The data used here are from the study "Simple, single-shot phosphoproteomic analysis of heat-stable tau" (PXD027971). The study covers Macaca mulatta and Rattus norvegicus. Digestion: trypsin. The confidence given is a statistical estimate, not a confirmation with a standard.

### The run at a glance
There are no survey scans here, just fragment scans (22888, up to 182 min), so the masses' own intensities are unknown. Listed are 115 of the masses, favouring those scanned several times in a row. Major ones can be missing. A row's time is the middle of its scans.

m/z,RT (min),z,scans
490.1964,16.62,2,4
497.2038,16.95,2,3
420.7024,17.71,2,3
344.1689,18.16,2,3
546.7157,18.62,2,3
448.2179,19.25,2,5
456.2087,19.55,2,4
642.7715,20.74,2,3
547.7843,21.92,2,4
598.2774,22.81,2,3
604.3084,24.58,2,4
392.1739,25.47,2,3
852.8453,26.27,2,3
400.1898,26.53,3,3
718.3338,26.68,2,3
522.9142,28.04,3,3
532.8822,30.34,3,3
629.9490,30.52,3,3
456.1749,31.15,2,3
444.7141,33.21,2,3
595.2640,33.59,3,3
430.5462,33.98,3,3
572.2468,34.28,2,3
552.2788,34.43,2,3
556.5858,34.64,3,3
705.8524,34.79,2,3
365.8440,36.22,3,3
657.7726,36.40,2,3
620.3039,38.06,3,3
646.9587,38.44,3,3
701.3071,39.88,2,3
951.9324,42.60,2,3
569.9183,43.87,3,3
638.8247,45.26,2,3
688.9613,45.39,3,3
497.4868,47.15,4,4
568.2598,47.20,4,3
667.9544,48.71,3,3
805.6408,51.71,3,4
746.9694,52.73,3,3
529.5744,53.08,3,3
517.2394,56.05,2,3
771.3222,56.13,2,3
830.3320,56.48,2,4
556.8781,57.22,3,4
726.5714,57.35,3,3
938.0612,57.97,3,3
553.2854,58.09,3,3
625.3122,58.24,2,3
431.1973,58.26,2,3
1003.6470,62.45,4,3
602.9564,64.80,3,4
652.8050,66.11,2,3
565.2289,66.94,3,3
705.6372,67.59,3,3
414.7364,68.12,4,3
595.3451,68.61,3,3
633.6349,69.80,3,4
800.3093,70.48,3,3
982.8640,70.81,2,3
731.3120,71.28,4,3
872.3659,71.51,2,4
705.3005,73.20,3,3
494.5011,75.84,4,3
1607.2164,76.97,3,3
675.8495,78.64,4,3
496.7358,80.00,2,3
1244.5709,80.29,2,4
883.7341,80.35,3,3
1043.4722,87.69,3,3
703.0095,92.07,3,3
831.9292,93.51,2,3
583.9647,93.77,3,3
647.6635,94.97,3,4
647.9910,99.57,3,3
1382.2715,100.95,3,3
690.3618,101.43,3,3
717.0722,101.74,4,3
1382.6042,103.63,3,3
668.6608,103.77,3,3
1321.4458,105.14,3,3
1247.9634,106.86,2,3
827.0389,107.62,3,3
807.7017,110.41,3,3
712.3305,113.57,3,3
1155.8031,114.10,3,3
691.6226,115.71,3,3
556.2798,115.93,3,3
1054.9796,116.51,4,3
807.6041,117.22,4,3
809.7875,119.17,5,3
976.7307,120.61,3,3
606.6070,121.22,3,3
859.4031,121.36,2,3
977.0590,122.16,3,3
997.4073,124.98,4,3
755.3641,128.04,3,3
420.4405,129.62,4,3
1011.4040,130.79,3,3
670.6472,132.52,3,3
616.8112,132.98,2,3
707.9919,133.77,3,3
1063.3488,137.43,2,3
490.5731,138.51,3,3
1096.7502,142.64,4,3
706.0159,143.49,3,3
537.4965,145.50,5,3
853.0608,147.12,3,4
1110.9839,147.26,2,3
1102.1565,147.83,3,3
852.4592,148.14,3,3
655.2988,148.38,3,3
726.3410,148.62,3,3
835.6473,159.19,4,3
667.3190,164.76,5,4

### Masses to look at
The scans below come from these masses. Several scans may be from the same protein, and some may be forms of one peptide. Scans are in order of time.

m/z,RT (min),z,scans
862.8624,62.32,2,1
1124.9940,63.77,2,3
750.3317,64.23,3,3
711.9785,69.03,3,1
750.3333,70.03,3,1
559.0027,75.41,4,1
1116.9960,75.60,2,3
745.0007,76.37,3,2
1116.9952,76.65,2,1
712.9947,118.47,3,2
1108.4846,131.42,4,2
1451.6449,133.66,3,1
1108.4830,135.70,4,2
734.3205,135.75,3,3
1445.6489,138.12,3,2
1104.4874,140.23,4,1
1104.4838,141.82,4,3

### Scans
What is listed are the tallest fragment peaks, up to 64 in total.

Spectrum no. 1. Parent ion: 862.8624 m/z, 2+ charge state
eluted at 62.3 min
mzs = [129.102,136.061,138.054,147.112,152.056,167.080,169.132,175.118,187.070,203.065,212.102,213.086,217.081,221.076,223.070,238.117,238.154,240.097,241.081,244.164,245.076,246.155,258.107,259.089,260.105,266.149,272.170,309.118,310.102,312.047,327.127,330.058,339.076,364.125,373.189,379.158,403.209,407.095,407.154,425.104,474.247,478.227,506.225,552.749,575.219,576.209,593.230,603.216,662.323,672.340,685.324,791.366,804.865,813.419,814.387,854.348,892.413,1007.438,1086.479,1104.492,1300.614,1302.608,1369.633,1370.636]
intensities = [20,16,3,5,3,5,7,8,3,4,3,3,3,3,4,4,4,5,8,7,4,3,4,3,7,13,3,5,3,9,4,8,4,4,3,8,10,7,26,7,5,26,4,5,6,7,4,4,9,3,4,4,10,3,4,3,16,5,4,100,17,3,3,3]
First choice: QES[+79.9663]PVPDTESTAPMR
Posterior probability: 0.99
Fragment annotation:
175.118	y1
213.086	int. PD
217.081	int. DT
240.097	b2-H2O
241.081	b2-NH3
258.107	b2
327.127	b3-H3PO4
364.125	int. S[+79.9663]PV
403.209	y3
407.095	b3-H2O
425.104	b3
474.247	y4
552.749	y10²⁺
603.216	b5-H2O
662.323	y6
685.324	y13-H3PO4²⁺
791.366	y7
854.348	p-NH3²⁺
892.413	y8
1007.438	y9
1086.479	y10-H2O
1104.492	y10
1300.614	y12
1369.633	y13-H3PO4
1370.636	y13-H3PO4+i

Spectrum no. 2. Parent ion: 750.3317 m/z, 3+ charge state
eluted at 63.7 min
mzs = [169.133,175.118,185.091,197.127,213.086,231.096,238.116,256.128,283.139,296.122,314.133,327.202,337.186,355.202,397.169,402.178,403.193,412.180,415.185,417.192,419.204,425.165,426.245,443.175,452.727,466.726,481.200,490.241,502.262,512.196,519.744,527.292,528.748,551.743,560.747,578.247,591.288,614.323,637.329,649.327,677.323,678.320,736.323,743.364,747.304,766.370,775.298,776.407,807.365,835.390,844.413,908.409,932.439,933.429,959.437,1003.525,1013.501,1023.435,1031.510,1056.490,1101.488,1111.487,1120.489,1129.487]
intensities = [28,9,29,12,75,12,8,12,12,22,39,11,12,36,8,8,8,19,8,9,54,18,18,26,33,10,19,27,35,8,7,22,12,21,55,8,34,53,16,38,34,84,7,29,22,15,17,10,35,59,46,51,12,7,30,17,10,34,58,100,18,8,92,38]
First choice: VPSAPGQES[+79.9663]PVPDTESTAPM[+15.9949]R
Posterior probability: 0.99
Fragment annotation:
169.133	a2
175.118	y1
185.091	int. PS
197.127	b2
213.086	int. PD
231.096	int. TE
238.116	int. PSA-H2O
256.128	int. PSA
283.139	int. PGQ
296.122	int. PDT-H2O
314.133	int. PDT
337.186	b4-H2O
402.178	y3-NH3
412.180	int. PGQE
419.204	y3
426.245	y4-CH4SO
443.175	int. PDTE
490.241	y4
527.292	y5-CH4SO
528.748	y10-CH4SO²⁺
551.743	y10-H2O²⁺
560.747	y10²⁺
591.288	y5
614.323	y6-CH4SO
637.329	b7
678.320	y6
743.364	y7-CH4SO
766.370	b8
807.365	y7
835.390	b9-H3PO4
844.413	y8-CH4SO
908.409	y8
932.439	b10-H3PO4
959.437	y9-CH4SO
1023.435	y9
1031.510	b11-H3PO4
1056.490	y10-CH4SO
1101.488	a11
1120.489	y10
1129.487	b11

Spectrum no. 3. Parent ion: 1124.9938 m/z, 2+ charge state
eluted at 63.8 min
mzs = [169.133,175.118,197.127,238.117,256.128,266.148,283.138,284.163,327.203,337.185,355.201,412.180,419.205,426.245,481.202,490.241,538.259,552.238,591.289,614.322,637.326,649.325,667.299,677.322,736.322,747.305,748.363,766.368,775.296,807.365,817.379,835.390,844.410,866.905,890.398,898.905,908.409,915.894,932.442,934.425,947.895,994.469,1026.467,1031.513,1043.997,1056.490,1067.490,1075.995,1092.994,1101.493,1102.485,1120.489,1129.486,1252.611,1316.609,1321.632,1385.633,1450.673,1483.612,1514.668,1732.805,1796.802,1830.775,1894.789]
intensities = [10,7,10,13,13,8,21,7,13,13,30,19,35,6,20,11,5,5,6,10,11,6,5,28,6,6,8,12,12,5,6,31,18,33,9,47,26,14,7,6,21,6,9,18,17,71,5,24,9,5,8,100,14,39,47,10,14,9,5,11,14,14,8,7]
Same neutral mass as scan 2, in a different charge state and at about the same time. Recurring here: that scan's b11, y1, y3, y4, y5, y7, y8 and y10.
First choice: VPSAPGQES[+79.9663]PVPDTESTAPM[+15.9949]R
Posterior probability: 0.99
Fragment annotation:
169.133	a2
175.118	y1
197.127	b2
238.117	int. PSA-H2O
256.128	int. PSA
266.148	b3-H2O
283.138	int. PGQ
284.163	b3
327.203	a4
337.185	b4-H2O
355.201	b4
412.180	int. PGQE
419.205	y3
426.245	y4-CH4SO
490.241	y4
538.259	int. PSAPGQ
552.238	y10-NH3²⁺
591.289	y5
614.322	y6-CH4SO
637.326	b7
748.363	b8-H2O
766.368	b8
807.365	y7
835.390	b9-H3PO4
844.410	y8-CH4SO
890.398	y8-H2O
898.905	y17-H3PO4²⁺
908.409	y8
915.894	y17-CH4SO²⁺
932.442	b10-H3PO4
934.425	y18-H3PO4²⁺
947.895	y17²⁺
1026.467	y20-H3PO4²⁺
1031.513	b11-H3PO4
1056.490	y10-CH4SO
1075.995	p-H3PO4²⁺
1092.994	p-CH4SO²⁺
1101.493	a11
1102.485	y10-H2O
1120.489	y10
1129.486	b11
1252.611	y12-CH4SO
1316.609	y12
1385.633	y13-H3PO4
1483.612	y13
1514.668	y14-H3PO4
1732.805	b18-H3PO4
1796.802	y17-H3PO4
1830.775	b18
1894.789	y17

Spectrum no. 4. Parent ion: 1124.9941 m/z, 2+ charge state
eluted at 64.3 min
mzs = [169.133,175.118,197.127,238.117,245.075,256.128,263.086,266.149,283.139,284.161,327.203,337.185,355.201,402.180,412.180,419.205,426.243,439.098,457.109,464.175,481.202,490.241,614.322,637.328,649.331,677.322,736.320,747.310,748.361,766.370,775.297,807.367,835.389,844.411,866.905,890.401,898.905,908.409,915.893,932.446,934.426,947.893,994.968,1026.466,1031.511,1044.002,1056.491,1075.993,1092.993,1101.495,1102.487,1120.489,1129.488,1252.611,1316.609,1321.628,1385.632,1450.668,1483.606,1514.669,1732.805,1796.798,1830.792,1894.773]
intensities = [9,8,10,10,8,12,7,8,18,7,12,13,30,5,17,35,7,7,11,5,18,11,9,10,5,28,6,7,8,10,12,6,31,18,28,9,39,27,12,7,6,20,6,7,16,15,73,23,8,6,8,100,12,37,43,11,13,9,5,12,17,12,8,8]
The same neutral mass as scan 2, at another charge. The peaks in common include that scan's b8, b11, y1, y3, y4, y7, y8 and y10.
First choice: VPSAPGQES[+79.9663]PVPDTESTAPM[+15.9949]R
Posterior probability: 0.99
Fragment annotation:
169.133	a2
175.118	y1
197.127	b2
238.117	int. PSA-H2O
256.128	int. PSA
266.149	b3-H2O
283.139	int. PGQ
284.161	b3
337.185	b4-H2O
402.180	y3-NH3
412.180	int. PGQE
419.205	y3
426.243	y4-CH4SO
490.241	y4
614.322	y6-CH4SO
637.328	b7
748.361	b8-H2O
766.370	b8
807.367	y7
835.389	b9-H3PO4
844.411	y8-CH4SO
890.401	y8-H2O
898.905	y17-H3PO4²⁺
908.409	y8
915.893	y17-CH4SO²⁺
932.446	b10-H3PO4
934.426	y18-H3PO4²⁺
947.893	y17²⁺
1026.466	y20-H3PO4²⁺
1031.511	b11-H3PO4
1056.491	y10-CH4SO
1075.993	p-H3PO4²⁺
1092.993	p-CH4SO²⁺
1101.495	a11
1102.487	y10-H2O
1120.489	y10
1129.488	b11
1252.611	y12-CH4SO
1316.609	y12
1385.632	y13-H3PO4
1483.606	y13
1514.669	y14-H3PO4
1732.805	b18-H3PO4
1796.798	y17-H3PO4
1830.792	y17-CH4SO
1894.773	y17

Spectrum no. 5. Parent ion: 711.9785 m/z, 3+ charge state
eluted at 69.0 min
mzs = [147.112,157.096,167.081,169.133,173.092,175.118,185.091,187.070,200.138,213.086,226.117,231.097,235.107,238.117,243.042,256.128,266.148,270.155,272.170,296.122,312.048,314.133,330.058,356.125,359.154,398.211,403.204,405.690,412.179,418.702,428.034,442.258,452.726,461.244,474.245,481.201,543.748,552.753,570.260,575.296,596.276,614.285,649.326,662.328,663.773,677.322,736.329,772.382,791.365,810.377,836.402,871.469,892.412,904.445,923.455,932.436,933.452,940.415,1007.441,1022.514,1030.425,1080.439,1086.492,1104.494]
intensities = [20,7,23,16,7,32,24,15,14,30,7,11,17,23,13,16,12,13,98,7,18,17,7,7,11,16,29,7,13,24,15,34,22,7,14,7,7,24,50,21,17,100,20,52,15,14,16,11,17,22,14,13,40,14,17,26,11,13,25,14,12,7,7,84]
Compared with scan 1, the neutral mass is about 409.20 Da heavier. The peaks in common include that scan's y3, y4, y6, y7, y8, y9, y10 and y10²⁺.
First choice: PSAPGQES[+79.9663]PVPDTESTAPMR
Posterior probability: 0.98
Fragment annotation:
157.096	a2
167.081	b2-H2O
175.118	y1
185.091	b2
226.117	int. APG
238.117	b3-H2O
256.128	b3
296.122	int. PDT-H2O
314.133	int. PDT
403.204	y3
412.179	int. PGQE
474.245	y4
543.748	y10-H2O²⁺
552.753	y10²⁺
575.296	y5
662.328	y6
736.329	b8-H3PO4
791.365	y7
892.412	y8
932.436	b10-H3PO4
1007.441	y9
1030.425	b10
1086.492	y10-H2O
1104.494	y10

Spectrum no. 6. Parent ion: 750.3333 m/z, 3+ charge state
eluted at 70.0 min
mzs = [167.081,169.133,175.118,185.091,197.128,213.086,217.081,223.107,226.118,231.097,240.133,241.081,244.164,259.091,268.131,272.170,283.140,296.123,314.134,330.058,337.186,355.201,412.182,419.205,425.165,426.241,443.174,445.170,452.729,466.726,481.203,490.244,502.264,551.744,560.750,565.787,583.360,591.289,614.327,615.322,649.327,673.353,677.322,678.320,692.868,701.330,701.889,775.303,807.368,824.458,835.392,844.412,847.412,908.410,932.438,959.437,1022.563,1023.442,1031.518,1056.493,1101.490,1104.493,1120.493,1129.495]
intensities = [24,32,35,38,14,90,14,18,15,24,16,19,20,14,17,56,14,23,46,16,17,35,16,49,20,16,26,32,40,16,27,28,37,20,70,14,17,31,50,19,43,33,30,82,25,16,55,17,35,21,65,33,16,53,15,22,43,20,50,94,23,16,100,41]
Same neutral mass as scan 4, in a different charge state, but 6 min later. Shared peaks include scan 4's b2, b11, y1, y3, y4, y7, y8 and y10.
First choice: VPSAPGQES[+79.9663]PVPDTESTAPM[+15.9949]R
Posterior probability: 0.90
Alternative assignments: VPS[+79.9663]APGQESPVPDTESTAPM[+15.9949]R, probability 0.10
The site of the modification is ambiguous.
Fragment annotation, assuming the first:
169.133	a2
175.118	y1
197.128	b2
226.118	int. APG
283.140	int. PGQ
296.123	int. PDT-H2O
314.134	int. PDT
337.186	b4-H2O
355.201	b4
412.182	int. PGQE
419.205	y3
443.174	int. PDTE
490.244	y4
551.744	y10-H2O²⁺
560.750	y10²⁺
591.289	y5
614.327	y6-CH4SO
678.320	y6
807.368	y7
835.392	b9-H3PO4
844.412	y8-CH4SO
908.410	y8
932.438	b10-H3PO4
959.437	y9-CH4SO
1023.442	y9
1031.518	b11-H3PO4
1056.493	y10-CH4SO
1101.490	a11
1120.493	y10
1129.495	b11

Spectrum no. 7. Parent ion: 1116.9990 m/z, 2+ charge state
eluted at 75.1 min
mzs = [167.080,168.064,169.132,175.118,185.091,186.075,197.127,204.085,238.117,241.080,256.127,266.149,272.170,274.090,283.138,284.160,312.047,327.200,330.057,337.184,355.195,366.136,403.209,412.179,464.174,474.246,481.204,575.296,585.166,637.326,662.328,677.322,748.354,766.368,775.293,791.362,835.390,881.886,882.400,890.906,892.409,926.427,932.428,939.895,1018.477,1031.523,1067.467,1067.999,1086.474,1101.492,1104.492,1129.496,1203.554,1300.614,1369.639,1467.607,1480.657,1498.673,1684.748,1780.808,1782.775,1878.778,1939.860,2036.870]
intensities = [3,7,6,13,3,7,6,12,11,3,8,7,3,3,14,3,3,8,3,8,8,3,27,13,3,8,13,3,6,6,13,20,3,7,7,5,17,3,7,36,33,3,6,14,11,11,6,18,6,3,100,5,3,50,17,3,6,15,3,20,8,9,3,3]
Relative to scan 3, this peptide measures about 15.99 Da lighter. Shared peaks include scan 3's b2, b3, b4, b7, b8, b11 and y1. Moved by the same mass: scan 3's y3 to 403.209, y4 to 474.246, y5 to 575.296, y7 to 791.362, y8 to 892.409.
First choice: VPSAPGQES[+79.9663]PVPDTESTAPMR
Posterior probability: 0.99
Fragment annotation:
167.080	int. PS-H2O
169.132	a2
175.118	y1
185.091	int. PS
197.127	b2
238.117	int. PSA-H2O
256.127	int. PSA
266.149	b3-H2O
283.138	int. PGQ
284.160	b3
327.200	a4
337.184	b4-H2O
355.195	b4
403.209	y3
412.179	int. PGQE
474.246	y4
575.296	y5
637.326	b7
662.328	y6
748.354	b8-H2O
766.368	b8
791.362	y7
835.390	b9-H3PO4
890.906	y17-H3PO4²⁺
892.409	y8
926.427	y18-H3PO4²⁺
932.428	b10-H3PO4
939.895	y17²⁺
1018.477	y20-H3PO4²⁺
1031.523	b11-H3PO4
1067.467	y20²⁺
1067.999	p-H3PO4²⁺
1086.474	y10-H2O
1101.492	a11
1104.492	y10
1129.496	b11
1203.554	y11
1300.614	y12
1369.639	y13-H3PO4
1467.607	y13
1498.673	y14-H3PO4
1780.808	y17-H3PO4
1878.778	y17
2036.870	y19

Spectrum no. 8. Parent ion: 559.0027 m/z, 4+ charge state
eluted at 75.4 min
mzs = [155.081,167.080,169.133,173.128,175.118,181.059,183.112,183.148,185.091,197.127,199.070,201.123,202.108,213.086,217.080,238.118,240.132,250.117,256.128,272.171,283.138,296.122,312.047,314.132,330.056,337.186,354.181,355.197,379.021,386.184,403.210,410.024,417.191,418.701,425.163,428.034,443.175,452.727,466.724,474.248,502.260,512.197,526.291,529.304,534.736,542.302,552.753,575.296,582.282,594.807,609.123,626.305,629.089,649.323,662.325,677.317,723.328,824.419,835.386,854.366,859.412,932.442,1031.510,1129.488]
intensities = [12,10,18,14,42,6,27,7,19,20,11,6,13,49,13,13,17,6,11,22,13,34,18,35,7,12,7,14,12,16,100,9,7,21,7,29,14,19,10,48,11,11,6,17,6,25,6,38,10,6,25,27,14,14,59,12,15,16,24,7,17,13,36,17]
The same neutral mass as scan 7, in a different charge state and at about the same time. The peaks in common include that scan's b2, b4, b11, y1, y3, y4, y5 and y6.
First choice: VPSAPGQES[+79.9663]PVPDTESTAPMR
Posterior probability: 0.90
Alternative assignments: VPS[+79.9663]APGQESPVPDTESTAPMR, probability 0.05
The site of the modification is ambiguous.
Fragment annotation, assuming the first:
155.081	int. PG
167.080	int. PS-H2O
169.133	a2
175.118	y1
185.091	int. PS
197.127	b2
199.070	int. DT-H2O
202.108	y3²⁺
213.086	int. PD
217.080	int. DT
238.118	int. PSA-H2O
256.128	int. PSA
283.138	int. PGQ
296.122	int. PDT-H2O
314.132	int. PDT
337.186	b4-H2O
355.197	b4
386.184	y3-NH3
403.210	y3
443.175	int. PDTE
474.248	y4
552.753	y10²⁺
575.296	y5
662.325	y6
835.386	b9-H3PO4
932.442	b10-H3PO4
1031.510	b11-H3PO4
1129.488	b11

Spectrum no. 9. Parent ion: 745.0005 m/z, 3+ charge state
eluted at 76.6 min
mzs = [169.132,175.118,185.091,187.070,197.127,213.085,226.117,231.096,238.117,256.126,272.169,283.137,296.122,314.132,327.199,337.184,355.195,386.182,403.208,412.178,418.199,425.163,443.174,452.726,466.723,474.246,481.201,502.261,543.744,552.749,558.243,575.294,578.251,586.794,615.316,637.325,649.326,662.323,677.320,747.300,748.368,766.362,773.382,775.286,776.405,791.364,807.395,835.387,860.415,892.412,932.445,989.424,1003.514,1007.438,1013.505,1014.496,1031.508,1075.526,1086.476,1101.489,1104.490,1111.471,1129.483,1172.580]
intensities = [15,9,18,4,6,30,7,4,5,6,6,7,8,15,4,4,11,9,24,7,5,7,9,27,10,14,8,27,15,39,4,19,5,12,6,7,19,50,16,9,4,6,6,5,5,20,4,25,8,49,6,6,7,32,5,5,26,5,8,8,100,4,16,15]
The same neutral mass as scan 8, at another charge. Shared peaks include that scan's b4, b11, y1, y3, y4, y5, y6 and y10²⁺.
First choice: VPSAPGQES[+79.9663]PVPDTESTAPMR
Posterior probability: 0.99
Fragment annotation:
169.132	a2
175.118	y1
185.091	int. PS
197.127	b2
213.085	int. PD
226.117	int. APG
231.096	int. TE
238.117	int. PSA-H2O
256.126	int. PSA
283.137	int. PGQ
296.122	int. PDT-H2O
314.132	int. PDT
327.199	a4
337.184	b4-H2O
355.195	b4
386.182	y3-NH3
403.208	y3
412.178	int. PGQE
443.174	int. PDTE
474.246	y4
543.744	y10-H2O²⁺
552.749	y10²⁺
575.294	y5
637.325	b7
662.323	y6
766.362	b8
791.364	y7
835.387	b9-H3PO4
892.412	y8
932.445	b10-H3PO4
989.424	y9-H2O
1007.438	y9
1031.508	b11-H3PO4
1086.476	y10-H2O
1101.489	a11
1104.490	y10
1111.471	b11-H2O
1129.483	b11

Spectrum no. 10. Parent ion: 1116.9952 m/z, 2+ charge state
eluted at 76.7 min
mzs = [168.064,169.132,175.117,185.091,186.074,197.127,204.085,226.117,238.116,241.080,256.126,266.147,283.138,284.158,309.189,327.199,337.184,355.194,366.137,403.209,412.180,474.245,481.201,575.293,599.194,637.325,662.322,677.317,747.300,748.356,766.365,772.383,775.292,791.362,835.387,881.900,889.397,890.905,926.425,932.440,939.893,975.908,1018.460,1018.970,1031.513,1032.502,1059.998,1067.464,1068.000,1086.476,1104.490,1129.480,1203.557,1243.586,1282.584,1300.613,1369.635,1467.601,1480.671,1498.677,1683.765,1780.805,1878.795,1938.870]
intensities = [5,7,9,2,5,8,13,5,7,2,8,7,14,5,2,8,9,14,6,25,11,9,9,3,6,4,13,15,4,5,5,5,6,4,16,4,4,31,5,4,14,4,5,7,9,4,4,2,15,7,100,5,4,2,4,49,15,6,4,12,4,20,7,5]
Same neutral mass as scan 9, at another charge and at about the same time. The peaks in common include scan 9's b11, y1, y3, y4, y5, y6, y7 and y10.
First choice: VPSAPGQES[+79.9663]PVPDTESTAPMR
Posterior probability: 0.99
Fragment annotation:
169.132	a2
175.117	y1
185.091	int. PS
197.127	b2
226.117	int. APG
238.116	int. PSA-H2O
256.126	int. PSA
266.147	b3-H2O
283.138	int. PGQ
284.158	b3
327.199	a4
337.184	b4-H2O
355.194	b4
403.209	y3
412.180	int. PGQE
474.245	y4
575.293	y5
637.325	b7
662.322	y6
748.356	b8-H2O
766.365	b8
791.362	y7
835.387	b9-H3PO4
890.905	y17-H3PO4²⁺
926.425	y18-H3PO4²⁺
932.440	b10-H3PO4
939.893	y17²⁺
1018.460	y20-H3PO4²⁺
1018.970	y20-H3PO4²⁺+i
1031.513	b11-H3PO4
1068.000	p-H3PO4²⁺
1086.476	y10-H2O
1104.490	y10
1129.480	b11
1203.557	y11
1243.586	b13-H3PO4
1300.613	y12
1369.635	y13-H3PO4
1467.601	y13
1498.677	y14-H3PO4
1780.805	y17-H3PO4
1938.870	y19-H3PO4

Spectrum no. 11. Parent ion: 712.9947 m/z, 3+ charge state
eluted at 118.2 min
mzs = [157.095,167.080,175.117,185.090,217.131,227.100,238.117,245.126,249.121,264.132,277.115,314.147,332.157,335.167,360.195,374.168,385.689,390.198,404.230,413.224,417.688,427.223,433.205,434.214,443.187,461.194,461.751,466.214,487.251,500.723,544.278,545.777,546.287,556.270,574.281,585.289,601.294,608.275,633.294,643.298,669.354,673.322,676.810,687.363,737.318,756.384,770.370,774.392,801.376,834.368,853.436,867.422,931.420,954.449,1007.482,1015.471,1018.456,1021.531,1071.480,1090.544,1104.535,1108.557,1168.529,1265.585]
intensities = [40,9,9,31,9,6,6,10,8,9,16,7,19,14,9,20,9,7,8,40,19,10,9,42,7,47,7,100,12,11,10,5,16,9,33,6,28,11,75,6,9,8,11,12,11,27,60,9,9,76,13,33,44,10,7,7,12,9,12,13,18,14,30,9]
First choice: SPFEIISPPAS[+79.9663]PPEM[+15.9949]TGQR
Posterior probability: 0.99
Fragment annotation:
157.095	a2
167.080	b2-H2O
175.117	y1
185.090	b2
217.131	int. PF-CO
227.100	int. PE
245.126	int. PF
249.121	int. FE-CO
277.115	int. FE
314.147	b3-H2O
332.157	b3
360.195	y3
374.168	int. PFE
385.689	y7-CH4SO²⁺
390.198	int. FEI
417.688	y7²⁺
433.205	a4
434.214	y8-CH4SO²⁺
443.187	b4-H2O
461.194	b4
466.214	y8²⁺
487.251	int. PFEI
500.723	y9-H3PO4²⁺
544.278	y5-CH4SO
546.287	a5
556.270	b5-H2O
574.281	b5
608.275	y5
633.294	y12-H3PO4²⁺
669.354	b6-H2O
673.322	y6-CH4SO
676.810	y13-H3PO4²⁺
687.363	b6
737.318	y6
756.384	b7-H2O
770.370	y7-CH4SO
774.392	b7
834.368	y7
853.436	b8-H2O
867.422	y8-CH4SO
931.420	y8
1021.531	b10-H2O
1071.480	y10-H3PO4
1108.557	b11-H3PO4
1168.529	y11-H3PO4
1265.585	y12-H3PO4

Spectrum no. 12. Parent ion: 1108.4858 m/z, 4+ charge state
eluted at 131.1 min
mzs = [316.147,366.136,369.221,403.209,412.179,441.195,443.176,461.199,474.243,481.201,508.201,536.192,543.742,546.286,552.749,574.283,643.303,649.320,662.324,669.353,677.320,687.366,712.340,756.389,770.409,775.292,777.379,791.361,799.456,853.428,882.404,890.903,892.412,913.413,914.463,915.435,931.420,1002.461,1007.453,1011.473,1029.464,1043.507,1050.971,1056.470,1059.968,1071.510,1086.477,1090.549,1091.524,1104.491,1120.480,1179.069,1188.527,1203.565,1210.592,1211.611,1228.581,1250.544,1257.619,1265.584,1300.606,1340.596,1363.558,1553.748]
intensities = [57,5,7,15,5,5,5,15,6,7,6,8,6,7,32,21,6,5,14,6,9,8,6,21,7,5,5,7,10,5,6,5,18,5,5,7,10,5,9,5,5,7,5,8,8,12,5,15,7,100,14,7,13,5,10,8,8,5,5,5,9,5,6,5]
Against scan 11, this peptide measures about 2293.95 Da heavier. The peaks in common include that scan's b4, b5 and b6.
First choice: SPFEIIS[+79.9663]PPAS[+79.9663]PPEM[+15.9949]TGQRVPSAPGQES[+79.9663]PVPDTESTAPMR
Posterior probability: 0.65
Alternative assignments: SPFEIIS[+79.9663]PPAS[+79.9663]PPEM[+15.9949]TGQRVPS[+79.9663]APGQESPVPDTESTAPMR, probability 0.05
The site of the modification is ambiguous.
Fragment annotation, assuming the first:
403.209	y3
412.179	int. PGQE
443.176	int. PDTE
461.199	b4
474.243	y4
543.742	y10-H2O²⁺
546.286	a5
552.749	y10²⁺
574.283	b5
662.324	y6
669.353	b6-H2O
687.366	b6
756.389	b7-H3PO4
791.361	y7
890.903	y17-H3PO4²⁺
892.412	y8
1050.971	b19-H3PO4²⁺
1086.477	y10-H2O
1104.491	y10
1188.527	b11-H3PO4
1203.565	y11
1250.544	y23-NH3²⁺
1300.606	y12

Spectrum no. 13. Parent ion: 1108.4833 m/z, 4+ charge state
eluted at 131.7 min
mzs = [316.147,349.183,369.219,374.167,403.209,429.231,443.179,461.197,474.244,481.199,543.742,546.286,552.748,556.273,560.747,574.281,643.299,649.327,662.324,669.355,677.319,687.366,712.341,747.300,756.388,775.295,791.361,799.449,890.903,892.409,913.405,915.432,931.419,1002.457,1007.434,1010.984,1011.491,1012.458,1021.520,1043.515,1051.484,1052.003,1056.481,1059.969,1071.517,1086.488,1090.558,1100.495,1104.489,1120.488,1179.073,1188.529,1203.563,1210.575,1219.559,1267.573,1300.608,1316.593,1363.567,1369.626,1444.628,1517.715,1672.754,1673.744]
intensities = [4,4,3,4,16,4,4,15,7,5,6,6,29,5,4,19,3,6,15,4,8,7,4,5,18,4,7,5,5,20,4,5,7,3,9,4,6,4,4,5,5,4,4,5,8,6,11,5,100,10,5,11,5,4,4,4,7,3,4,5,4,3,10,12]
First choice: SPFEIIS[+79.9663]PPAS[+79.9663]PPEM[+15.9949]TGQRVPSAPGQES[+79.9663]PVPDTESTAPMR
Posterior probability: 0.30
Alternative assignments: SPFEIIS[+79.9663]PPASPPEM[+15.9949]TGQRVPS[+79.9663]APGQES[+79.9663]PVPDTESTAPMR, probability 0.15; SPFEIIS[+79.9663]PPAS[+79.9663]PPEMTGQRVPSAP[+15.9949]GQES[+79.9663]PVPDTESTAPMR, probability 0.10; SPFEIISPPAS[+79.9663]PPEM[+15.9949]TGQRVPS[+79.9663]APGQES[+79.9663]PVPDTESTAPMR, probability 0.10
The site of the modification is ambiguous.
Fragment annotation, assuming the first:
374.167	int. PFE
403.209	y3
461.197	b4
474.244	y4
543.742	y10-H2O²⁺
546.286	a5
552.748	y10²⁺
556.273	b5-H2O
574.281	b5
662.324	y6
669.355	b6-H2O
687.366	b6
756.388	b7-H3PO4
791.361	y7
890.903	y17-H3PO4²⁺
892.409	y8
1007.434	y9
1021.520	b10-H3PO4
1086.488	y10-H2O
1100.495	b20-H3PO4²⁺
1104.489	y10
1188.529	b11-H3PO4
1203.563	y11
1300.608	y12
1369.626	y13-H3PO4

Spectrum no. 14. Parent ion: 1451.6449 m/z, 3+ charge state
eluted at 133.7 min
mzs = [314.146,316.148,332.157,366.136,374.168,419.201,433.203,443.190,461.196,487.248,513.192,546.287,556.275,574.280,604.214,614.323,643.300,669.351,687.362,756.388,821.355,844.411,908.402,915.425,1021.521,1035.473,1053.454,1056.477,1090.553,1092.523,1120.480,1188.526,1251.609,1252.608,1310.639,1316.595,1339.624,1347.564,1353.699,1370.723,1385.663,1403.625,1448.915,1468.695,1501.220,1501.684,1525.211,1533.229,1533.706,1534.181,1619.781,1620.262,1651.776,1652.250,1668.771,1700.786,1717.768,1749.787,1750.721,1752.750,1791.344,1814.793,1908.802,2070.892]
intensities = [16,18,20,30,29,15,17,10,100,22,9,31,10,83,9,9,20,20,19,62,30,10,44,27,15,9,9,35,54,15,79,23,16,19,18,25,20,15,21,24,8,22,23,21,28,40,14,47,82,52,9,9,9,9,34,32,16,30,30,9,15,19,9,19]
First choice: SPFEIIS[+79.9663]PPAS[+79.9663]PPEMTGQ[+0.9840]RVPSAPGQESPVPDTESTAPM[+15.9949]R selected as M+1
Posterior probability: 0.80
Alternative assignments: SPFEIIS[+79.9663]PPAS[+79.9663]PPEMTGQRVPSAPGQ[+0.9840]ESPVPDTESTAPM[+15.9949]R selected as M+1, probability 0.05
Fragment annotation, assuming the first:
314.146	b3-H2O
332.157	b3
374.168	int. PFE
419.201	y3
433.203	a4
443.190	b4-H2O
461.196	b4
487.248	int. PFEI
546.287	a5
556.275	b5-H2O
574.280	b5
669.351	b6-H2O
687.362	b6
756.388	b7-H3PO4
844.411	y8-CH4SO
908.402	y8
1021.521	b10-H3PO4
1035.473	y20²⁺
1056.477	y10-CH4SO
1120.480	y10
1188.526	b11-H3PO4
1252.608	y12-CH4SO
1316.595	y12
1339.624	y13-CH4SO
1403.625	y13
1501.684	y29-CH4SO²⁺
1533.706	y29²⁺
1652.250	y32-H3PO4²⁺
1700.786	y33-H3PO4²⁺
1717.768	y16
1749.787	y33²⁺
1814.793	y17

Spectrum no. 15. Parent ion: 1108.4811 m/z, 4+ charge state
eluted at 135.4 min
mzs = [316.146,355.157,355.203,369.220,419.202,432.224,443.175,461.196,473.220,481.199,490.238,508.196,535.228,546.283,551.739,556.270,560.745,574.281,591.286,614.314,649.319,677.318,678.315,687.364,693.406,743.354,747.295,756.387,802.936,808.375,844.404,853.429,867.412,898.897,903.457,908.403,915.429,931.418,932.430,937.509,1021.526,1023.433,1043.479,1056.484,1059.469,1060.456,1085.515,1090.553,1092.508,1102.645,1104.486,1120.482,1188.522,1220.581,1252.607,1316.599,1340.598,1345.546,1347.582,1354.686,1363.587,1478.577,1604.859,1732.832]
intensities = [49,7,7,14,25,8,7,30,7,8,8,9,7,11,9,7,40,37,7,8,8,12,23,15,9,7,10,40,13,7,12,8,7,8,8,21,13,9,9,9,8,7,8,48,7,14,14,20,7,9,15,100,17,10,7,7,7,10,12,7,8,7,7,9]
Relative to scan 6, the neutral mass is about 2181.92 Da heavier. Recurring here: scan 6's y3, y4, y5, y6, y8, y9, y10 and y10²⁺.
First choice: SPFEIIS[+79.9663]PPAS[+79.9663]PPEMTGQRVPSAPGQES[+79.9663]PVPDTESTAPM[+15.9949]R
Posterior probability: 0.60
Alternative assignments: SPFEIIS[+79.9663]PPAS[+79.9663]PPEMTGQRVPS[+79.9663]APGQESPVPDTESTAPM[+15.9949]R, probability 0.05; SPFEIIS[+79.9663]PPASPPEMTGQRVPS[+79.9663]APGQES[+79.9663]PVPDTESTAPM[+15.9949]R, probability 0.05
The site of the modification is ambiguous.
Fragment annotation, assuming the first:
355.203	y3-CH4SO
419.202	y3
443.175	int. PDTE
461.196	b4
490.238	y4
546.283	a5
551.739	y10-H2O²⁺
556.270	b5-H2O
560.745	y10²⁺
574.281	b5
591.286	y5
614.314	y6-CH4SO
678.315	y6
687.364	b6
756.387	b7-H3PO4
844.404	y8-CH4SO
853.429	b8-H3PO4
898.897	y17-H3PO4²⁺
908.403	y8
1021.526	b10-H3PO4
1023.433	y9
1056.484	y10-CH4SO
1092.508	b20-H3PO4²⁺
1120.482	y10
1188.522	b11-H3PO4
1252.607	y12-CH4SO
1316.599	y12

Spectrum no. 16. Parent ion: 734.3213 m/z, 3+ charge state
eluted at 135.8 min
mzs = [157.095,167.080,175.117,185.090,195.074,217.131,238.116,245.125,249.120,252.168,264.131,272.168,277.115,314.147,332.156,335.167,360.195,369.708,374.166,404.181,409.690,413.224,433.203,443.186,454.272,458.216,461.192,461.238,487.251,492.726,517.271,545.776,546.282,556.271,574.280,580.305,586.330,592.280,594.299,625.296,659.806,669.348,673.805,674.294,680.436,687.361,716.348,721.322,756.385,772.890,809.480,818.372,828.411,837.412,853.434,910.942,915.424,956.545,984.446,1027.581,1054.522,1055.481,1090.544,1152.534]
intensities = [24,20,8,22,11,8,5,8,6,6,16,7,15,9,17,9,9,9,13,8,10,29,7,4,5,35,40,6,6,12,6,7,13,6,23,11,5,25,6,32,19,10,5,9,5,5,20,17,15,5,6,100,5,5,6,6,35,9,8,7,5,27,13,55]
Relative to scan 11, the neutral mass is about 63.98 Da heavier. Recurring here: that scan's b2, b3, b5, b6, y1 and y3.
First choice: SPFEIIS[+79.9663]PPAS[+79.9663]PPEMTGQR
Posterior probability: 0.99
Fragment annotation:
157.095	a2
167.080	b2-H2O
175.117	y1
185.090	b2
217.131	int. PF-CO
245.125	int. PF
249.120	int. FE-CO
277.115	int. FE
314.147	b3-H2O
332.156	b3
360.195	y3
374.166	int. PFE
409.690	y7²⁺
443.186	b4-H2O
458.216	y8²⁺
461.238	y4
487.251	int. PFEI
492.726	y9-H3PO4²⁺
546.282	a5
556.271	b5-H2O
574.280	b5
592.280	y5
625.296	y12-H3PO4²⁺
669.348	b6-H2O
687.361	b6
721.322	y6
756.385	b7-H3PO4
818.372	y7
853.434	b8-H3PO4
915.424	y8
984.446	y9-H3PO4
1055.481	y10-H3PO4
1152.534	y11-H3PO4

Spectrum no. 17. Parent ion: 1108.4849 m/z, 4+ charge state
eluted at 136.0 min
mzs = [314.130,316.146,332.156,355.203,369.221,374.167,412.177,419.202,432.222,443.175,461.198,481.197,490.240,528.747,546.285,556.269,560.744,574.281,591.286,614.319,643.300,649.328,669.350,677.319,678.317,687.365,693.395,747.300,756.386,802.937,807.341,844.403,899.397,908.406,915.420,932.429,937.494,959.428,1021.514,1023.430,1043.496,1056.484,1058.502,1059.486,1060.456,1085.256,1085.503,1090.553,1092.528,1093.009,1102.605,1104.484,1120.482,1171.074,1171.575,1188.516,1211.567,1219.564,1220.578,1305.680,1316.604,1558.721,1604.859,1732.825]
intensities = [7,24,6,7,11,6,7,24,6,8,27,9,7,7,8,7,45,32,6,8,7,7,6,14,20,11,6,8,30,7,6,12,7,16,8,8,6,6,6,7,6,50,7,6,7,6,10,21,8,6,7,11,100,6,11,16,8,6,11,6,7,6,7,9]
First choice: SPFEIIS[+79.9663]PPAS[+79.9663]PPEMTGQRVPSAPGQES[+79.9663]PVPDTESTAPM[+15.9949]R
Posterior probability: 0.45
Alternative assignments: SPFEIIS[+79.9663]PPAS[+79.9663]PPEMTGQRVPS[+79.9663]APGQESPVPDTESTAPM[+15.9949]R, probability 0.15; SPFEIIS[+79.9663]PPAS[+79.9663]PPEMT[+79.9663]GQRVPSAPGQESPVPDTESTAPM[+15.9949]R, probability 0.05; SPFEIIS[+79.9663]PPASPPEMTGQRVPS[+79.9663]APGQES[+79.9663]PVPDTESTAPM[+15.9949]R, probability 0.05
The site of the modification is ambiguous.
Fragment annotation, assuming the first:
314.130	int. PDT
332.156	b3
355.203	y3-CH4SO
374.167	int. PFE
412.177	int. PGQE
419.202	y3
443.175	int. PDTE
461.198	b4
490.240	y4
528.747	y10-CH4SO²⁺
546.285	a5
556.269	b5-H2O
560.744	y10²⁺
574.281	b5
591.286	y5
614.319	y6-CH4SO
669.350	b6-H2O
678.317	y6
687.365	b6
756.386	b7-H3PO4
844.403	y8-CH4SO
908.406	y8
959.428	y9-CH4SO
1023.430	y9
1056.484	y10-CH4SO
1120.482	y10
1188.516	b11-H3PO4
1316.604	y12

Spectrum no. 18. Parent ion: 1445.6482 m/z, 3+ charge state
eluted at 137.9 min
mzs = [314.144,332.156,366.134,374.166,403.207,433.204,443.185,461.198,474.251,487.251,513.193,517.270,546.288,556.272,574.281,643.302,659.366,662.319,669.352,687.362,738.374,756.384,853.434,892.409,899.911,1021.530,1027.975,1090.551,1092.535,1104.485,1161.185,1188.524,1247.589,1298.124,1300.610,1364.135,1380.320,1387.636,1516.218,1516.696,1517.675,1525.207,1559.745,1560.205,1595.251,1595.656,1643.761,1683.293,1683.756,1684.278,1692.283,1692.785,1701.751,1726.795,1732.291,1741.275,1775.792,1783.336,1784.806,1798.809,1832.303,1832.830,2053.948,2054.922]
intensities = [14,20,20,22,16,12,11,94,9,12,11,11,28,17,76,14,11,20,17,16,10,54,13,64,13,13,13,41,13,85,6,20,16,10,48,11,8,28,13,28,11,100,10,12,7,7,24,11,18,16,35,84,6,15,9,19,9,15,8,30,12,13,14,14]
Against scan 7, this peptide measures about 2101.94 Da heavier. The peaks in common include scan 7's y3, y4, y6, y8, y10 and y12.
First choice: SPFEIIS[+79.9663]PPAS[+79.9663]PPEMTGQRVPSAPGQESPVPDTESTAPMR
Posterior probability: 0.98
Fragment annotation:
314.144	b3-H2O
332.156	b3
374.166	int. PFE
403.207	y3
433.204	a4
443.185	b4-H2O
461.198	b4
474.251	y4
487.251	int. PFEI
546.288	a5
556.272	b5-H2O
574.281	b5
659.366	a6
662.319	y6
669.352	b6-H2O
687.362	b6
756.384	b7-H3PO4
853.434	b8-H3PO4
892.409	y8
899.911	y17²⁺
1021.530	b10-H3PO4
1104.485	y10
1188.524	b11-H3PO4
1247.589	y24²⁺
1298.124	y25²⁺
1300.610	y12
1387.636	y13
1516.218	y29-H2O²⁺
1516.696	y14
1517.675	b29-H3PO4²⁺
1525.207	y29²⁺
1595.251	y31-H3PO4²⁺
1643.761	y32-H3PO4²⁺
1683.756	y16-H2O
1692.283	y33-H3PO4²⁺
1692.785	y33-H3PO4²⁺+i
1701.751	y16
1732.291	y33-H2O²⁺
1741.275	y33²⁺
1775.792	y34-H3PO4²⁺
1798.809	y17
1832.303	y35-H3PO4²⁺
2053.948	y20

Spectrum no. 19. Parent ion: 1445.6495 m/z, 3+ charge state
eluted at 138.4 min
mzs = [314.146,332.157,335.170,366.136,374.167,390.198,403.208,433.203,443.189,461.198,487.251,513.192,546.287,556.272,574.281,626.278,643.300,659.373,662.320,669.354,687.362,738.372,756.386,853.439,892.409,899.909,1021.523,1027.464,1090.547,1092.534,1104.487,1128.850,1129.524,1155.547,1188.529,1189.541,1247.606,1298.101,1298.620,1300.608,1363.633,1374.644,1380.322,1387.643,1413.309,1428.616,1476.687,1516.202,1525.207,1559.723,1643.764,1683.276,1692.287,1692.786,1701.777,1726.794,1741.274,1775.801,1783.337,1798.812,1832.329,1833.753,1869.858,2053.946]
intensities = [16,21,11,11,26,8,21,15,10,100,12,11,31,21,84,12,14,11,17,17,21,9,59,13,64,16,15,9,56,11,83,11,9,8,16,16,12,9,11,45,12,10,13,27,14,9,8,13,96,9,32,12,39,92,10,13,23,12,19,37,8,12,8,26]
The same precursor as scan 18. The peaks in common include that scan's y10, y12, y13, y17, y17²⁺, y20, y29²⁺ and y33²⁺.
First choice: SPFEIIS[+79.9663]PPAS[+79.9663]PPEMTGQRVPSAPGQESPVPDTESTAPMR
Posterior probability: 0.99
Fragment annotation:
314.146	b3-H2O
332.157	b3
374.167	int. PFE
390.198	int. FEI
403.208	y3
433.203	a4
443.189	b4-H2O
461.198	b4
487.251	int. PFEI
546.287	a5
556.272	b5-H2O
574.281	b5
659.373	a6
662.320	y6
669.354	b6-H2O
687.362	b6
756.386	b7-H3PO4
853.439	b8-H3PO4
892.409	y8
899.909	y17²⁺
1021.523	b10-H3PO4
1027.464	y20²⁺
1104.487	y10
1188.529	b11-H3PO4
1189.541	b11-H3PO4+i
1300.608	y12
1363.633	y26²⁺
1387.643	y13
1476.687	y28²⁺
1516.202	y29-H2O²⁺
1525.207	y29²⁺
1559.723	y30-H3PO4²⁺
1643.764	y32-H3PO4²⁺
1692.287	y33-H3PO4²⁺
1692.786	y33-H3PO4²⁺+i
1741.274	y33²⁺
1798.812	y17
1832.329	y35-H3PO4²⁺
1869.858	y18
2053.946	y20

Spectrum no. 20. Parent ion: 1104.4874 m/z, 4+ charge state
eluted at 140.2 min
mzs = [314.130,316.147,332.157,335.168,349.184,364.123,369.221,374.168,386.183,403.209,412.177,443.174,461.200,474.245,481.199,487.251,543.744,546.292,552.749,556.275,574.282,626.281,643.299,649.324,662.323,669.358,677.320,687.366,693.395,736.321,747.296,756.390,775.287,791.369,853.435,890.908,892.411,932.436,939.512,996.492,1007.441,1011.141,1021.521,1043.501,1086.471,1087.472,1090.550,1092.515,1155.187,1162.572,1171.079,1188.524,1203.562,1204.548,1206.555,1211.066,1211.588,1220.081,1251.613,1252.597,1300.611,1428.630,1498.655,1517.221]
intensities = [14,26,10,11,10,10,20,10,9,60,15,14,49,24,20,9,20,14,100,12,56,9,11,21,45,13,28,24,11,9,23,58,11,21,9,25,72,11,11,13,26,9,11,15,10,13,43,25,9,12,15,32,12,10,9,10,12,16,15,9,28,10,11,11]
Relative to scan 19, the neutral mass is about 79.99 Da heavier. Recurring here: scan 19's b3, b4, b5, b6, y3, y6, y8 and y12.
First choice: SPFEIIS[+79.9663]PPAS[+79.9663]PPEMTGQRVPSAPGQES[+79.9663]PVPDTESTAPMR
Posterior probability: 0.70
Alternative assignments: SPFEIIS[+79.9663]PPASPPEMT[+79.9663]GQRVPSAPGQES[+79.9663]PVPDTESTAPMR, probability 0.05; SPFEIIS[+79.9663]PPASPPEMTGQRVPS[+79.9663]APGQES[+79.9663]PVPDTESTAPMR, probability 0.05; SPFEIISPPAS[+79.9663]PPEMT[+79.9663]GQRVPSAPGQES[+79.9663]PVPDTESTAPMR, probability 0.05
The site of the modification is ambiguous.
Fragment annotation, assuming the first:
314.130	int. PDT
332.157	b3
364.123	int. S[+79.9663]PV
374.168	int. PFE
386.183	y3-NH3
403.209	y3
412.177	int. PGQE
443.174	int. PDTE
461.200	b4
474.245	y4
487.251	int. PFEI
543.744	y10-H2O²⁺
546.292	a5
552.749	y10²⁺
556.275	b5-H2O
574.282	b5
662.323	y6
669.358	b6-H2O
687.366	b6
756.390	b7-H3PO4
791.369	y7
853.435	b8-H3PO4
890.908	y17-H3PO4²⁺
892.411	y8
1007.441	y9
1021.521	b10-H3PO4
1086.471	y10-H2O
1087.472	y10-NH3
1092.515	b20-H3PO4²⁺
1188.524	b11-H3PO4
1203.562	y11
1300.611	y12

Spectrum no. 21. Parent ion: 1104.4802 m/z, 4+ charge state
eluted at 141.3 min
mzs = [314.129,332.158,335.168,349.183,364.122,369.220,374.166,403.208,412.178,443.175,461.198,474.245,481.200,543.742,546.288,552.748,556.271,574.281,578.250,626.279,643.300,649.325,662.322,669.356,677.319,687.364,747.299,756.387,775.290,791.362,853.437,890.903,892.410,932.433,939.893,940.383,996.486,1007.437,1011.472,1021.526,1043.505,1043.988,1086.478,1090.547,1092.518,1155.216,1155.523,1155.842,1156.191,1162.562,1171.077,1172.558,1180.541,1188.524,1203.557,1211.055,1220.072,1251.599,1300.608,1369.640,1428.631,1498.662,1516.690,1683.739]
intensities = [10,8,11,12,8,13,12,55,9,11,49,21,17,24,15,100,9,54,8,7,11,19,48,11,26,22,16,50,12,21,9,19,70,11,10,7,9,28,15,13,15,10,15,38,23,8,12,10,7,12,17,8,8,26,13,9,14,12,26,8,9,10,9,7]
Against scan 19, the neutral mass is about 79.97 Da heavier. Recurring here: that scan's b3, b4, b5, b6, y3, y6, y8 and y12. Moved by the same mass, divided by the ion's charge: that scan's y17²⁺ to 939.893.
First choice: SPFEIIS[+79.9663]PPAS[+79.9663]PPEMTGQRVPSAPGQES[+79.9663]PVPDTESTAPMR
Posterior probability: 0.70
Alternative assignments: SPFEIIS[+79.9663]PPASPPEMT[+79.9663]GQRVPSAPGQES[+79.9663]PVPDTESTAPMR, probability 0.05
The site of the modification is ambiguous.
Fragment annotation, assuming the first:
314.129	int. PDT
332.158	b3
364.122	int. S[+79.9663]PV
374.166	int. PFE
403.208	y3
412.178	int. PGQE
443.175	int. PDTE
461.198	b4
474.245	y4
543.742	y10-H2O²⁺
546.288	a5
552.748	y10²⁺
556.271	b5-H2O
574.281	b5
662.322	y6
669.356	b6-H2O
687.364	b6
756.387	b7-H3PO4
791.362	y7
853.437	b8-H3PO4
890.903	y17-H3PO4²⁺
892.410	y8
939.893	y17²⁺
1007.437	y9
1021.526	b10-H3PO4
1086.478	y10-H2O
1188.524	b11-H3PO4
1203.557	y11
1220.072	b23-H3PO4²⁺
1300.608	y12
1369.640	y13-H3PO4
1498.662	y14-H3PO4
1683.739	y16-H3PO4

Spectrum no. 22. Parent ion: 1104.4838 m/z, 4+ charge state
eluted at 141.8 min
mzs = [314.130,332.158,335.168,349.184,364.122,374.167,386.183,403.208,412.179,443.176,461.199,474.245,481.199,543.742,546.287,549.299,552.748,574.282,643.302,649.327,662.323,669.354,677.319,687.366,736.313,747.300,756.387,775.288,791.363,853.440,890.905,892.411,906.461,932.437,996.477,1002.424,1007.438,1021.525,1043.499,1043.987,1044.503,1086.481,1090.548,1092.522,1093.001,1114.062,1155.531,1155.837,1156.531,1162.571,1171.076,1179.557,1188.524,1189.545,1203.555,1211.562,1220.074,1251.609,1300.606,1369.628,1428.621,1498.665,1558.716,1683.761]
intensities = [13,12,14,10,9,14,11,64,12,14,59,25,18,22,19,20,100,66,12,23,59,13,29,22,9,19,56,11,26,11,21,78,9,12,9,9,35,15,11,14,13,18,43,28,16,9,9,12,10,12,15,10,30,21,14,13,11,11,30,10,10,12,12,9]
Against scan 19, this peptide measures about 79.98 Da heavier. Shared peaks include scan 19's b3, b4, b5, b6, y3, y6, y8 and y12.
First choice: SPFEIIS[+79.9663]PPAS[+79.9663]PPEMTGQRVPSAPGQES[+79.9663]PVPDTESTAPMR
Posterior probability: 0.65
Alternative assignments: SPFEIIS[+79.9663]PPASPPEMTGQRVPS[+79.9663]APGQES[+79.9663]PVPDTESTAPMR, probability 0.05; SPFEIIS[+79.9663]PPASPPEMT[+79.9663]GQRVPSAPGQES[+79.9663]PVPDTESTAPMR, probability 0.05
The site of the modification is ambiguous.
Fragment annotation, assuming the first:
314.130	int. PDT
332.158	b3
364.122	int. S[+79.9663]PV
374.167	int. PFE
386.183	y3-NH3
403.208	y3
412.179	int. PGQE
443.176	int. PDTE
461.199	b4
474.245	y4
543.742	y10-H2O²⁺
546.287	a5
552.748	y10²⁺
574.282	b5
662.323	y6
669.354	b6-H2O
687.366	b6
756.387	b7-H3PO4
791.363	y7
853.440	b8-H3PO4
890.905	y17-H3PO4²⁺
892.411	y8
1007.438	y9
1021.525	b10-H3PO4
1086.481	y10-H2O
1188.524	b11-H3PO4
1203.555	y11
1220.074	b23-H3PO4²⁺
1300.606	y12
1369.628	y13-H3PO4
1498.665	y14-H3PO4
1683.761	y16-H3PO4

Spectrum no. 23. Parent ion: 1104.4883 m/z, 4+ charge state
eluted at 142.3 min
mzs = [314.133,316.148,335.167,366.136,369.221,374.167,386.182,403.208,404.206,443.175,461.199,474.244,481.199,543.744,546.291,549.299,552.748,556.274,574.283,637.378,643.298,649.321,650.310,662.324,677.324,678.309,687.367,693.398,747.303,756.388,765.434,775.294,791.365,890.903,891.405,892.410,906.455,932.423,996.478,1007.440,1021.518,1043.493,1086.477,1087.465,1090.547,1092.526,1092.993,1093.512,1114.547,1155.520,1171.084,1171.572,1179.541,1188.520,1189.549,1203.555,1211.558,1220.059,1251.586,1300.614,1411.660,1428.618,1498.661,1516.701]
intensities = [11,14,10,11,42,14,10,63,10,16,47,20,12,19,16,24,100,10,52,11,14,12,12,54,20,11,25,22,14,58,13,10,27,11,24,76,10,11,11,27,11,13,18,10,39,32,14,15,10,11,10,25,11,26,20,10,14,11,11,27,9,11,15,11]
Compared with scan 19, the neutral mass is about 80.00 Da heavier. Shared peaks include that scan's b4, b5, b6, y3, y6, y8 and y12.
First choice: SPFEIIS[+79.9663]PPAS[+79.9663]PPEMTGQRVPSAPGQES[+79.9663]PVPDTESTAPMR
Posterior probability: 0.75
Alternative assignments: SPFEIIS[+79.9663]PPASPPEMTGQRVPS[+79.9663]APGQES[+79.9663]PVPDTESTAPMR, probability 0.05; SPFEIIS[+79.9663]PPAS[+79.9663]PPEMTGQRVPS[+79.9663]APGQESPVPDTESTAPMR, probability 0.05
The site of the modification is ambiguous.
Fragment annotation, assuming the first:
314.133	int. PDT
374.167	int. PFE
386.182	y3-NH3
403.208	y3
443.175	int. PDTE
461.199	b4
474.244	y4
543.744	y10-H2O²⁺
546.291	a5
552.748	y10²⁺
556.274	b5-H2O
574.283	b5
662.324	y6
687.367	b6
756.388	b7-H3PO4
791.365	y7
890.903	y17-H3PO4²⁺
892.410	y8
1007.440	y9
1021.518	b10-H3PO4
1086.477	y10-H2O
1087.465	y10-NH3
1188.520	b11-H3PO4
1203.555	y11
1220.059	b23-H3PO4²⁺
1300.614	y12
1498.661	y14-H3PO4

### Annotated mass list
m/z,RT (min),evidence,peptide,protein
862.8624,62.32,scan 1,QES[+79.9663]PVPDTESTAPMR,Map1a
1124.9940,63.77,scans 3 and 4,VPSAPGQES[+79.9663]PVPDTESTAPM[+15.9949]R,Map1a
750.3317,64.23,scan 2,VPSAPGQES[+79.9663]PVPDTESTAPM[+15.9949]R,Map1a
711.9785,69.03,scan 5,PSAPGQES[+79.9663]PVPDTESTAPMR,Map1a
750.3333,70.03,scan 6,VPSAPGQES[+79.9663]PVPDTESTAPM[+15.9949]R (site uncertain),Map1a
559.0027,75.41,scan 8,VPSAPGQES[+79.9663]PVPDTESTAPMR (site uncertain),Map1a
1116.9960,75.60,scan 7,VPSAPGQES[+79.9663]PVPDTESTAPMR,Map1a
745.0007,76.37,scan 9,VPSAPGQES[+79.9663]PVPDTESTAPMR,Map1a
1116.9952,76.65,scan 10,VPSAPGQES[+79.9663]PVPDTESTAPMR,Map1a
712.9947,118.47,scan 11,SPFEIISPPAS[+79.9663]PPEM[+15.9949]TGQR,Map1a
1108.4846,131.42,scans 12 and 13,SPFEIIS[+79.9663]PPAS[+79.9663]PPEM[+15.9949]TGQRVPSAPGQES[+79.9663]PVPDTESTAPMR (uncertain),"Map1a, if the peptide is right"
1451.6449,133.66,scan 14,SPFEIIS[+79.9663]PPAS[+79.9663]PPEMTGQ[+0.9840]RVPSAPGQESPVPDTESTAPM[+15.9949]R selected as M+1 (uncertain),Map1a
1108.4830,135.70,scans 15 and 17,SPFEIIS[+79.9663]PPAS[+79.9663]PPEMTGQRVPSAPGQES[+79.9663]PVPDTESTAPM[+15.9949]R (uncertain),"Map1a, if the peptide is right"
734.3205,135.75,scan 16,SPFEIIS[+79.9663]PPAS[+79.9663]PPEMTGQR,Map1a
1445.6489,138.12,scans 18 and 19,SPFEIIS[+79.9663]PPAS[+79.9663]PPEMTGQRVPSAPGQESPVPDTESTAPMR,Map1a
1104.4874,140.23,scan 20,SPFEIIS[+79.9663]PPAS[+79.9663]PPEMTGQRVPSAPGQES[+79.9663]PVPDTESTAPMR (site uncertain),Map1a
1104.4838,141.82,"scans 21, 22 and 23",SPFEIIS[+79.9663]PPAS[+79.9663]PPEMTGQRVPSAPGQES[+79.9663]PVPDTESTAPMR (site uncertain),Map1a

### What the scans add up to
- Scans 1, 2, 3, 4, 5, 6, 7, 8, 9, 10, 11, 14, 16, 18, 19, 20 and 23: 5 peptides of Microtubule-associated protein 1A (Map1a, P34926, Rattus norvegicus). These scans cover residues 1757-1796 of its 2774 residues. Scans 12, 13, 15, 17, 21 and 22 may belong here too.